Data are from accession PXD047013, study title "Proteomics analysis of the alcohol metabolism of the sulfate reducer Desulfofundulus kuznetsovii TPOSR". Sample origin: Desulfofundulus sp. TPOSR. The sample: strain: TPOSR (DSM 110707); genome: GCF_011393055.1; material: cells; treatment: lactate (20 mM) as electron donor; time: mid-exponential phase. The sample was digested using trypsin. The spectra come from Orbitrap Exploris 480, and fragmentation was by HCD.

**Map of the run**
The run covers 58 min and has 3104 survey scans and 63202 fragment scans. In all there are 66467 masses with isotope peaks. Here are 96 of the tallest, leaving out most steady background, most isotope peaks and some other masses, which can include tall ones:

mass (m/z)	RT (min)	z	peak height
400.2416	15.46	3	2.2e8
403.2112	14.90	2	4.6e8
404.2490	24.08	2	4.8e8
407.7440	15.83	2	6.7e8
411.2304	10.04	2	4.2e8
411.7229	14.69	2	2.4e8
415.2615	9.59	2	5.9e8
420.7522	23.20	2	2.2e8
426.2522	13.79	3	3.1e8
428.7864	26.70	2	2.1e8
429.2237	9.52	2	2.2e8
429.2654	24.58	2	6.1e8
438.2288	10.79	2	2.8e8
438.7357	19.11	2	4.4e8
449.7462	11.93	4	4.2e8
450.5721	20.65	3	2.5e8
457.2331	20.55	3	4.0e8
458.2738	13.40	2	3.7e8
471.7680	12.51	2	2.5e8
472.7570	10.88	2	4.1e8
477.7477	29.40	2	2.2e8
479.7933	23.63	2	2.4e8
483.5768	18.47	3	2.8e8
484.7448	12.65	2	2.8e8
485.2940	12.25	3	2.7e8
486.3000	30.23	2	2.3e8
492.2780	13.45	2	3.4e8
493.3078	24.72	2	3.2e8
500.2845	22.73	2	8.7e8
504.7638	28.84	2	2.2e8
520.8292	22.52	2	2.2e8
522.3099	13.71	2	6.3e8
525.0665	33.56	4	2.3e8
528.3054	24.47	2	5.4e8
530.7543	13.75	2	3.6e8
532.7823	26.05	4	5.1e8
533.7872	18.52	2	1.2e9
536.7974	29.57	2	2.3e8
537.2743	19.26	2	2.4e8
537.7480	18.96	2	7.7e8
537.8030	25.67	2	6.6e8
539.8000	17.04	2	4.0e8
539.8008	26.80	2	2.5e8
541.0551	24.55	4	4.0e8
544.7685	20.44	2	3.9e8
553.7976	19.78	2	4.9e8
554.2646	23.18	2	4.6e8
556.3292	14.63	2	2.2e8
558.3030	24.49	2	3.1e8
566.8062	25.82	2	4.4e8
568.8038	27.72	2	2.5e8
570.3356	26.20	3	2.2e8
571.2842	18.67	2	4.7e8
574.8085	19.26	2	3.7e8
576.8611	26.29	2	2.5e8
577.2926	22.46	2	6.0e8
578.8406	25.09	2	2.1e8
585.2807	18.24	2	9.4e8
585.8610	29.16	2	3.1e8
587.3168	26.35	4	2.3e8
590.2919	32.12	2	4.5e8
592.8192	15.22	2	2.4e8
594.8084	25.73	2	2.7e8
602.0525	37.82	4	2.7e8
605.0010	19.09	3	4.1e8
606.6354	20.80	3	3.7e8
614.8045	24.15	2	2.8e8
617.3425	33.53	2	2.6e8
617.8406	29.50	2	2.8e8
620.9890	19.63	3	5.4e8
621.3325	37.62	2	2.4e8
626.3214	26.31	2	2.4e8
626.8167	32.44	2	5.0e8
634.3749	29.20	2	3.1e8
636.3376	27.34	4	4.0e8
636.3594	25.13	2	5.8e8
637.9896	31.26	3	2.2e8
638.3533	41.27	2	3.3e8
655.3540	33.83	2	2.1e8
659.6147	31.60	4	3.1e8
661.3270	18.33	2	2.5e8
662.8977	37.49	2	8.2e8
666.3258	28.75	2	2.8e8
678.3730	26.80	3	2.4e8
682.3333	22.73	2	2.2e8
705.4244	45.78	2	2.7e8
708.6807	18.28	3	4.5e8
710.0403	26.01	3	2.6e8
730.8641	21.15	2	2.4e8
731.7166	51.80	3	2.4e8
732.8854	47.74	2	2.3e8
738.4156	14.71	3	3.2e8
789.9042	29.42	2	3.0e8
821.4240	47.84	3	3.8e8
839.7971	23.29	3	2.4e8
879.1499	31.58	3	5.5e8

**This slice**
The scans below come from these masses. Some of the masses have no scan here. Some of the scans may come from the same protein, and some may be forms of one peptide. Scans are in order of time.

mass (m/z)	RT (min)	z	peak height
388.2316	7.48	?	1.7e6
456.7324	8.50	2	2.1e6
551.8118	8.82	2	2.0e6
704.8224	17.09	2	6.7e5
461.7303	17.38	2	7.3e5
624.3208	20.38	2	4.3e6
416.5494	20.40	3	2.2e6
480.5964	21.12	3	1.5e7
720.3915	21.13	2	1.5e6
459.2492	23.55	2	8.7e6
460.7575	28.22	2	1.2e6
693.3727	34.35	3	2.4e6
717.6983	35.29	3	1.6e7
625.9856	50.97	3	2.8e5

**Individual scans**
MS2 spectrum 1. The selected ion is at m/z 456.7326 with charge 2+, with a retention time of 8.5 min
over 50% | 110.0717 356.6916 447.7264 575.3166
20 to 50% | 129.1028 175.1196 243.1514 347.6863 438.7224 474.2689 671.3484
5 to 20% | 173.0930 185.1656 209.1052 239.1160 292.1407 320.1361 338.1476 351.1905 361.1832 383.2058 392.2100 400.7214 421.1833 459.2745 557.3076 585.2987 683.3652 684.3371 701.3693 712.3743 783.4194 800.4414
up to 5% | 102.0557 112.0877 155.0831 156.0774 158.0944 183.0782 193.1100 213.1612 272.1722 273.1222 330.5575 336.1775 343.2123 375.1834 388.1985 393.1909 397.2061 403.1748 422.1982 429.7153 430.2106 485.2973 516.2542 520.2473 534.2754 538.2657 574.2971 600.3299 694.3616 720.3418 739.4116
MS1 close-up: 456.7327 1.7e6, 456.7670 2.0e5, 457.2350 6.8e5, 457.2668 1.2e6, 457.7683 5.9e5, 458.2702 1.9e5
Peptide matches: {"EAHTLADR": "99%"}
From: Valine--tRNA ligase (valS, A0A1M6FKP0, Desulfofundulus thermosubterraneus)
Annotated peaks: 575.3166 y(5) | 356.6916 y(6)^2 | 110.0717 imm H | 447.7264 p-H2O^2 | 347.6863 y(6)-H2O^2 | 474.2689 y(4) | 175.1196 y(1) | 320.1361 b(3)-H2O | 338.1476 b(3) | 361.1832 y(3) | 712.3743 y(6) | 392.2100 y(7)^2 | 421.1833 b(4)-H2O | 173.0930 a(2) | 383.2058 y(7)-H2O^2 | 239.1160 int HT | 557.3076 y(5)-H2O | 209.1052 int AH | 783.4194 y(7) | 273.1222 y(2)-NH3 | 183.0782 b(2)-H2O | 158.0944 y(1)-NH3 | 694.3616 y(6)-H2O | 112.0877 imm R-NH3 | 102.0557 a(1)

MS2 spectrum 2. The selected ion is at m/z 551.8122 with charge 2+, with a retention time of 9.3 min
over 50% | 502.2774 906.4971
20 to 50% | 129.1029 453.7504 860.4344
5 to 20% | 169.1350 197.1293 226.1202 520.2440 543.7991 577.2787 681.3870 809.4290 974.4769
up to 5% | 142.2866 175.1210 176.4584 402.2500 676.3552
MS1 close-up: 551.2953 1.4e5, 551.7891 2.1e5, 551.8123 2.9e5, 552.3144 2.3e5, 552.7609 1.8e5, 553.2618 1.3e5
Peptide matches: {"VPPQAAHGVAR": "99%"}
From: Valine--tRNA ligase (valS, A0A1M6FKP0, Desulfofundulus thermosubterraneus)
Annotated peaks: 502.2774 y(10)^2 | 906.4971 y(9) | 453.7504 y(9)^2 | 169.1350 a(2) | 197.1293 b(2) | 809.4290 y(8) | 681.3870 y(7) | 226.1202 int PQ | 402.2500 y(4) | 175.1210 y(1)

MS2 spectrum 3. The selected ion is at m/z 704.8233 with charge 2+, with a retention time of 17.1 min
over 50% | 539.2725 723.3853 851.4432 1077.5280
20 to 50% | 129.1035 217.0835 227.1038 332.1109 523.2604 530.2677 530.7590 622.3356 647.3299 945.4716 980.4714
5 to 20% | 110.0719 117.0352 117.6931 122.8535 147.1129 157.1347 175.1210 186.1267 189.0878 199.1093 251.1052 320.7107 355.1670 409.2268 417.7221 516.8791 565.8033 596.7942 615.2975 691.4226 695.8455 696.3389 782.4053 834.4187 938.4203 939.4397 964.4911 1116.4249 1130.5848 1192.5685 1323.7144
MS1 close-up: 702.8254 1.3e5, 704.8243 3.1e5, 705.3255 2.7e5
Peptide matches: {"TDDPEQTVNYAR": "99%"}
From: 7,8-dihydroneopterin aldolase (SAMN02745219_01053, A0A1M6DYI6, Desulfofundulus thermosubterraneus)
Annotated peaks: 723.3853 y(6) | 539.2725 y(9)^2 | 851.4432 y(7) | 1077.5280 y(9) | 980.4714 y(8) | 523.2604 y(4) | 530.2677 y(9)-H2O^2 | 622.3356 y(5) | 530.7590 y(9)-NH3^2 | 332.1109 b(3) | 217.0835 b(2) | 227.1038 int PE | 175.1210 y(1) | 1192.5685 y(10) | 834.4187 y(7)-NH3 | 355.1670 int PEQ | 189.0878 a(2) | 596.7942 y(10)^2 | 409.2268 y(3) | 199.1093 int PE-CO

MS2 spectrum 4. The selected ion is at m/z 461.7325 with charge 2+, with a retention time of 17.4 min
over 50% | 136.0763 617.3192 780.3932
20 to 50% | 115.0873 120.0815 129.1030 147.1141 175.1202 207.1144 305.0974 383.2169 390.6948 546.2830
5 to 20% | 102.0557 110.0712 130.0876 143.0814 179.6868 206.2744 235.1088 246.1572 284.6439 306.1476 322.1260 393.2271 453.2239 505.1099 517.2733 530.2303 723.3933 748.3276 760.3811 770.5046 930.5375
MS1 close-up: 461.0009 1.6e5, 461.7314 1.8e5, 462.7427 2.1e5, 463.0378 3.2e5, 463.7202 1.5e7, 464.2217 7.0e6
Peptide matches: {"AAYAYHAR": "99%"}
From: Hydroxylamine reductase (hcp, A0A1M6IQ41, Desulfofundulus thermosubterraneus)
Annotated peaks: 136.0763 imm Y | 617.3192 y(5) | 780.3932 y(6) | 546.2830 y(4) | 115.0873 a(2) | 175.1202 y(1) | 390.6948 y(6)^2 | 207.1144 int AY-CO | 383.2169 y(3) | 235.1088 int AY | 453.2239 p-NH3^2 | 306.1476 b(3) | 143.0814 b(2) | 246.1572 y(2) | 110.0712 imm H

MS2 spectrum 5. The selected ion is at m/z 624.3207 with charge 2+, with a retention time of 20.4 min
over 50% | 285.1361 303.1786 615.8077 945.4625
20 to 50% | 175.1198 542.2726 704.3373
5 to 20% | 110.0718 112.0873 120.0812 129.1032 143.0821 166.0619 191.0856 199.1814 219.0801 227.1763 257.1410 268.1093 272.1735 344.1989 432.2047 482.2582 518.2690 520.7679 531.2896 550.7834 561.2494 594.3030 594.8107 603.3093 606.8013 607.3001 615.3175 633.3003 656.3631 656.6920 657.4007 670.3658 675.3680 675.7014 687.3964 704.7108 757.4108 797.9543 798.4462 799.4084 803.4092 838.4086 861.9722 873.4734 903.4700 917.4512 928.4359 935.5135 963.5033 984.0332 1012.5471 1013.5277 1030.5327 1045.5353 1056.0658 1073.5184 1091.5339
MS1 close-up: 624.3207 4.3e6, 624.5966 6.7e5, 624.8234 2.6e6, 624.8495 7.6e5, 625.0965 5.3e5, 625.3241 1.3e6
Peptide matches: {"FHFERLDGAR": "99%"}
From: Valine--tRNA ligase (valS, A0A1M6FKP0, Desulfofundulus thermosubterraneus)
Annotated peaks: 303.1786 y(3) | 945.4625 b(7) | 615.8077 p-NH3^2 | 285.1361 b(2) | 175.1198 y(1) | 542.2726 y(9)-NH3^2 | 615.3175 p-H2O^2 | 1073.5184 b(9) | 257.1410 a(2) | 550.7834 y(9)^2 | 799.4084 y(7)-NH3 | 110.0718 imm H | 432.2047 b(3) | 482.2582 y(8)^2 | 531.2896 y(5) | 120.0812 imm F | 561.2494 b(4) | 344.1989 y(6)^2 | 928.4359 b(7)-NH3 | 112.0873 imm R-NH3 | 963.5033 y(8) | 670.3658 y(6)-NH3 | 687.3964 y(6)

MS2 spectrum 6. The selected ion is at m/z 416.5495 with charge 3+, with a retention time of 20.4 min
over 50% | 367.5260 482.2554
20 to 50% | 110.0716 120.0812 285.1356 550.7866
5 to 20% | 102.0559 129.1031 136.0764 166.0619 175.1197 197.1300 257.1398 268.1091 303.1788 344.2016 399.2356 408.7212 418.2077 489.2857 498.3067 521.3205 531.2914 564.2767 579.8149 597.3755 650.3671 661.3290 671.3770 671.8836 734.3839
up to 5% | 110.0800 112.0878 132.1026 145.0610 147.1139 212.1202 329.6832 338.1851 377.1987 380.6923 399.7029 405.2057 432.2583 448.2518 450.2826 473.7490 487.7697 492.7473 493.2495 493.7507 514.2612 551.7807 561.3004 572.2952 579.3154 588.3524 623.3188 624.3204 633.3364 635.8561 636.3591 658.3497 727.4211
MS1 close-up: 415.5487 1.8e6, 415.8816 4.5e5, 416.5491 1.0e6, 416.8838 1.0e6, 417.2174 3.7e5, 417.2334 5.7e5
The same neutral mass as scan 5, in a different charge state and at about the same time. Shared peaks include that scan's b(2), y(1), y(3), y(5), y(6)^2, y(8)^2 and y(9)^2.
Peptide matches: {"FHFERLDGAR": "99%"}
From: Valine--tRNA ligase (valS, A0A1M6FKP0, Desulfofundulus thermosubterraneus)
Annotated peaks: 482.2554 y(8)^2 | 367.5260 y(9)^3 | 120.0812 imm F | 110.0716 imm H | 550.7866 y(9)^2 | 285.1356 b(2) | 175.1197 y(1) | 257.1398 a(2) | 303.1788 y(3) | 408.7212 y(7)^2 | 102.0559 imm E | 418.2077 y(4) | 531.2914 y(5) | 344.2016 y(6)^2 | 624.3204 p^2 | 514.2612 y(5)-NH3 | 112.0878 imm R-NH3
Probable second peptide in the scan: RLEVVEAFRK (3+, m/z 416.25): 147.1139 y(1) | 399.2356 b(3) | 450.2826 y(3) | 498.3067 b(4) | 521.3205 y(4) | 597.3755 b(5) | 650.3671 y(5)

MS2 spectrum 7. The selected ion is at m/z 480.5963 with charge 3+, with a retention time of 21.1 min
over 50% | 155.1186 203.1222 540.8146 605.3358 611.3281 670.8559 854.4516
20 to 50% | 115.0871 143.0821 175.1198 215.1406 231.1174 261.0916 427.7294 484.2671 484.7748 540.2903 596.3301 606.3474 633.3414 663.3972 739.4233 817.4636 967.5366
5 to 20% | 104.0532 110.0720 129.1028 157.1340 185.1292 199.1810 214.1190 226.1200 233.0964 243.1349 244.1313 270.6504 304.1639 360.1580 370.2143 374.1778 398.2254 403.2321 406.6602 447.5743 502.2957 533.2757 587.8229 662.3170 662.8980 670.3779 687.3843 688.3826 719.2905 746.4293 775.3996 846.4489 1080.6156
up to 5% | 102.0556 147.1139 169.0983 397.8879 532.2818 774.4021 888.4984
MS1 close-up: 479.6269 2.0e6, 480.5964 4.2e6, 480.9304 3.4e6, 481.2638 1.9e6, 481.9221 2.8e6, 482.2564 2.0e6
Peptide matches: {"VMELLDKAHVER": "99%"}
From: Hydroxylamine reductase (hcp, A0A1M6IQ41, Desulfofundulus thermosubterraneus)
Annotated peaks: 203.1222 a(2) | 605.3358 y(10)^2 | 670.8559 y(11)^2 | 540.8146 y(9)^2 | 854.4516 y(7) | 611.3281 y(5) | 596.3301 y(10)-H2O^2 | 484.2671 y(8)^2 | 540.2903 y(4) | 739.4233 y(6) | 427.7294 y(7)^2 | 967.5366 y(8) | 215.1406 int EL-CO | 231.1174 b(2) | 261.0916 int ME | 175.1198 y(1) | 370.2143 y(6)^2 | 243.1349 int EL | 403.2321 y(3) | 104.0532 imm M | 244.1313 int DK | 360.1580 b(3) | 374.1778 int MEL | 233.0964 int ME-CO | 304.1639 y(2) | 1080.6156 y(9) | 270.6504 y(4)^2 | 447.5743 y(11)^3 | 110.0720 imm H | 102.0556 imm E

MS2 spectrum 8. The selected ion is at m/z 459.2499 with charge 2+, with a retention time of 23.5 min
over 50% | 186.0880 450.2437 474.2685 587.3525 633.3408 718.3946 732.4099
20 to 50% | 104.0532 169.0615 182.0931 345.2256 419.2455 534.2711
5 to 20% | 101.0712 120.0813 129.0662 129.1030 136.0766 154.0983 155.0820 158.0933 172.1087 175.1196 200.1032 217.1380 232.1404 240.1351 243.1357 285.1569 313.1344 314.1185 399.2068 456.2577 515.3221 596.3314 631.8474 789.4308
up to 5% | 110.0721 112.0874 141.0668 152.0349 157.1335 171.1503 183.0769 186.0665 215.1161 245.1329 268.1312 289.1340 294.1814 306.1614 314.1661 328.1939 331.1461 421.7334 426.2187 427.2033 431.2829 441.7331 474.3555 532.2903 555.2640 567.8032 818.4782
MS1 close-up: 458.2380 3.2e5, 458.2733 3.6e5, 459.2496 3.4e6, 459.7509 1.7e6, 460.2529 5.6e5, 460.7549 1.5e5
Peptide matches: {"QAMLELGR": "99%"}
From: Uncharacterized protein, PH0010 family/AmmeMemoRadiSam system protein A/AmmeMemoRadiSam system protein B (SAMN02745219_01822, A0A1M6GT29, Desulfofundulus thermosubterraneus)
Annotated peaks: 450.2437 p-H2O^2 | 718.3946 y(6) | 474.2685 y(4) | 587.3525 y(5) | 345.2256 y(3) | 104.0532 imm M | 182.0931 b(2)-H2O | 175.1196 y(1) | 789.4308 y(7) | 172.1087 a(2) | 314.1185 b(3)-NH3 | 232.1404 y(2) | 200.1032 b(2) | 456.2577 y(4)-H2O | 217.1380 int ML-CO | 158.0933 y(1)-NH3 | 101.0712 a(1) | 243.1357 int LE | 313.1344 b(3)-H2O | 427.2033 b(4)-NH3 | 555.2640 b(5)-H2O | 331.1461 b(3) | 183.0769 b(2)-NH3 | 245.1329 int ML | 294.1814 y(5)^2 | 215.1161 y(2)-NH3 | 426.2187 b(4)-H2O | 112.0874 imm R-NH3

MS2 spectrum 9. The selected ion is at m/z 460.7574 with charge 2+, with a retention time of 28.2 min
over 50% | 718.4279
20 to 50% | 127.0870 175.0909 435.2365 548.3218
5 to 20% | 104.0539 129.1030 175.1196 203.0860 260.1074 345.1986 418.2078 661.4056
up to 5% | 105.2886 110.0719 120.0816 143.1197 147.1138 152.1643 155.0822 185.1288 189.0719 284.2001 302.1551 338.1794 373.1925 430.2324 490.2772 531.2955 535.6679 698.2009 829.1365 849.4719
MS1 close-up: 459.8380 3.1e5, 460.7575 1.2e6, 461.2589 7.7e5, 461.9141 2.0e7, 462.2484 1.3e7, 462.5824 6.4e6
Peptide matches: {"AMGLLPYR": "99%"}
From: Uncharacterized protein, PH0010 family/AmmeMemoRadiSam system protein A/AmmeMemoRadiSam system protein B (SAMN02745219_01822, A0A1M6GT29, Desulfofundulus thermosubterraneus)
Annotated peaks: 718.4279 y(6) | 175.0909 a(2) | 435.2365 y(3) | 548.3218 y(4) | 203.0860 b(2) | 260.1074 b(3) | 175.1196 y(1) | 418.2078 y(3)-NH3 | 661.4056 y(5) | 104.0539 imm M | 345.1986 a(4) | 373.1925 b(4) | 302.1551 int MGL | 849.4719 y(7) | 531.2955 y(4)-NH3 | 284.2001 int GLL | 189.0719 int MG

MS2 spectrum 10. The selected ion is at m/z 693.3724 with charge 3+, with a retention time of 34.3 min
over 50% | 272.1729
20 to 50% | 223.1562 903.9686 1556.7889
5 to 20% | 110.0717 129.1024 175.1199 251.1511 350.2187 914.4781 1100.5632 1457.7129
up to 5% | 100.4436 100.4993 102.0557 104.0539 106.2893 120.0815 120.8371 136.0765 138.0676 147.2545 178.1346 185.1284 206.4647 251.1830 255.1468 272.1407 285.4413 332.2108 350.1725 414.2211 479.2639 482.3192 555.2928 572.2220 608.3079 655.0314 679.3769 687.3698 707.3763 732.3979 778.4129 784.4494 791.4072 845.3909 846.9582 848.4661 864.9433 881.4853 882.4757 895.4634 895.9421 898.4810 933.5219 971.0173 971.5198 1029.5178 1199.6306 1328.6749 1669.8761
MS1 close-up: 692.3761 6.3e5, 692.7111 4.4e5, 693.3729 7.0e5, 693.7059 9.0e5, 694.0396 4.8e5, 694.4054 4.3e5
Peptide matches: {"HIVEEVAMNAISAAVRDPR": "90%"}
From: Uncharacterized protein, PH0010 family/AmmeMemoRadiSam system protein A/AmmeMemoRadiSam system protein B (SAMN02745219_01822, A0A1M6GT29, Desulfofundulus thermosubterraneus)
Annotated peaks: 272.1729 y(2) | 903.9686 b(17)^2 | 223.1562 a(2) | 251.1511 b(2) | 914.4781 y(17)^2 | 110.0717 imm H | 175.1199 y(1) | 350.2187 b(3) | 971.5198 y(18)^2+i | 332.2108 b(3)-H2O | 864.9433 y(16)^2 | 608.3079 b(5) | 707.3763 b(6) | 971.0173 y(18)^2 | 778.4129 b(7) | 479.2639 b(4) | 102.0557 imm E | 687.3698 p-H2O^3 | 255.1468 y(2)-NH3 | 104.0539 imm M | 679.3769 a(6) | 784.4494 y(7) | 185.1284 int AI

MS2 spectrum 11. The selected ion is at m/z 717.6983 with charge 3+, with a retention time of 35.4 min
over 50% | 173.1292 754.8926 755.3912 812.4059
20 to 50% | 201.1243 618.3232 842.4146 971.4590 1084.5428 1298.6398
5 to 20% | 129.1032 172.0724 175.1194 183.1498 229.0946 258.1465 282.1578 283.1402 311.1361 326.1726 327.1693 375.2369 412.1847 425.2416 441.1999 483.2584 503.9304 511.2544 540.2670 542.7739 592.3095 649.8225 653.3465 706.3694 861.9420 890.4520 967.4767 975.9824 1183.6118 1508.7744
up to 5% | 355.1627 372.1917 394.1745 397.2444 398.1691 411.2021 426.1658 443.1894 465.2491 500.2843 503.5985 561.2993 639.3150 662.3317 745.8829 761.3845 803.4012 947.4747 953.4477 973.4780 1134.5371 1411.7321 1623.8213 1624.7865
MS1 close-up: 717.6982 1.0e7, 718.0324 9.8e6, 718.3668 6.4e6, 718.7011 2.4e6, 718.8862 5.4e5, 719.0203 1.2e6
Peptide matches: {"SLGNGVDPIDVIESHGADSLR": "99%"}
From: Valine--tRNA ligase (valS, A0A1M6FKP0, Desulfofundulus thermosubterraneus)
Annotated peaks: 173.1292 a(2) | 755.3912 y(7) | 754.8926 y(14)^2 | 812.4059 y(15)^2 | 971.4590 y(9) | 1084.5428 y(10) | 201.1243 b(2) | 842.4146 y(8) | 1298.6398 y(12) | 618.3232 y(6) | 975.9824 y(19)^2 | 326.1726 int DPI | 890.4520 y(17)^2 | 649.8225 y(12)^2 | 375.2369 y(3) | 1183.6118 y(11) | 412.1847 b(5)-NH3 | 441.1999 int DPID | 967.4767 y(19)-NH3^2 | 229.0946 int GNG | 425.2416 int VDPI | 1508.7744 y(14) | 258.1465 b(3) | 172.0724 int GN | 592.3095 y(11)^2 | 861.9420 y(16)^2 | 706.3694 y(13)^2 | 175.1194 y(1) | 542.7739 y(10)^2 | 511.2544 b(6)-NH3 | 947.4747 y(18)^2 | 1411.7321 y(13) | 355.1627 b(4)-NH3 | 803.4012 y(15)-H2O^2 | 745.8829 y(14)-H2O^2 | 372.1917 b(4) | 561.2993 y(5) | 411.2021 b(5)-H2O | 953.4477 y(9)-H2O

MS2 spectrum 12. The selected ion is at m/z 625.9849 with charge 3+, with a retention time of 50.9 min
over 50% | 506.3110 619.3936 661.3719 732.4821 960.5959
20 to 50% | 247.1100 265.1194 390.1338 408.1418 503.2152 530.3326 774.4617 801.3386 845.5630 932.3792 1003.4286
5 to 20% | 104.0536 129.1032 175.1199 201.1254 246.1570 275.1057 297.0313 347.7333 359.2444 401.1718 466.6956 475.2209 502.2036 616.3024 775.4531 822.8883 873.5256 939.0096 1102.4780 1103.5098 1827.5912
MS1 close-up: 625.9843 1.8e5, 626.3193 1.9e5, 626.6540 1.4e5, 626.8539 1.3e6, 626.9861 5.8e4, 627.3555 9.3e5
Peptide matches: {"DERAEAEMAVLME(+14.02)VIR": "85%"}
From: Valine--tRNA ligase (valS, A0A1M6FKP0, Desulfofundulus thermosubterraneus)
Annotated peaks: 661.3719 y(5) | 774.4617 y(6) | 1003.4286 b(9) | 801.3386 b(7) | 530.3326 y(4) | 932.3792 b(8) | 104.0536 imm M | 873.5256 y(7) | 175.1199 y(1) | 466.6956 b(8)^2 | 1102.4780 b(10) | 401.1718 b(3) | 502.2036 b(9)^2

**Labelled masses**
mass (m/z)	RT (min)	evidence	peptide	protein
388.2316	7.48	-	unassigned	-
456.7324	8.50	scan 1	EAHTLADR	valS
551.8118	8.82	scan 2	VPPQAAHGVAR	valS
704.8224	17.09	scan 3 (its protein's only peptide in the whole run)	TDDPEQTVNYAR	7,8-dihydroneopterin aldolase (A0A1M6DYI6) (rests on one peptide)
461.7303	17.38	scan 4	AAYAYHAR	hcp
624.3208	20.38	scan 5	FHFERLDGAR	valS
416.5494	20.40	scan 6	FHFERLDGAR	valS
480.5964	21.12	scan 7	VMELLDKAHVER	hcp
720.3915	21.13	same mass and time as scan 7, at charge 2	VMELLDKAHVER	hcp
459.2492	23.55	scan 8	QAMLELGR	Uncharacterized protein, PH0010 family/AmmeMemoRadiSam system protein A/AmmeMemoRadiSam system protein B (A0A1M6GT29)
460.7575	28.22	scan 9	AMGLLPYR	Uncharacterized protein, PH0010 family/AmmeMemoRadiSam system protein A/AmmeMemoRadiSam system protein B (A0A1M6GT29)
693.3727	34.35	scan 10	HIVEEVAMNAISAAVRDPR	Uncharacterized protein, PH0010 family/AmmeMemoRadiSam system protein A/AmmeMemoRadiSam system protein B (A0A1M6GT29)
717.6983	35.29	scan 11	SLGNGVDPIDVIESHGADSLR	valS
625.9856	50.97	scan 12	DERAEAEMAVLME(+14.02)VIR	valS

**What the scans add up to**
- Scans 1, 2, 5, 6, 11 and 12: 5 peptides of Valine--tRNA ligase (valS, A0A1M6FKP0, Desulfofundulus thermosubterraneus). These scans cover residues 529-549, 564-573, 602-609, 721-736 and 792-802 of its 881 residues.
- Scans 4 and 7: 2 peptides of Hydroxylamine reductase (hcp, A0A1M6IQ41, Desulfofundulus thermosubterraneus). These scans cover residues 42-49 and 94-105 of its 428 residues.
- Scans 8, 9 and 10: 3 peptides of Uncharacterized protein, PH0010 family/AmmeMemoRadiSam system protein A/AmmeMemoRadiSam system protein B (SAMN02745219_01822, A0A1M6GT29, Desulfofundulus thermosubterraneus). These scans cover residues 32-39, 149-156 and 360-378 of its 467 residues.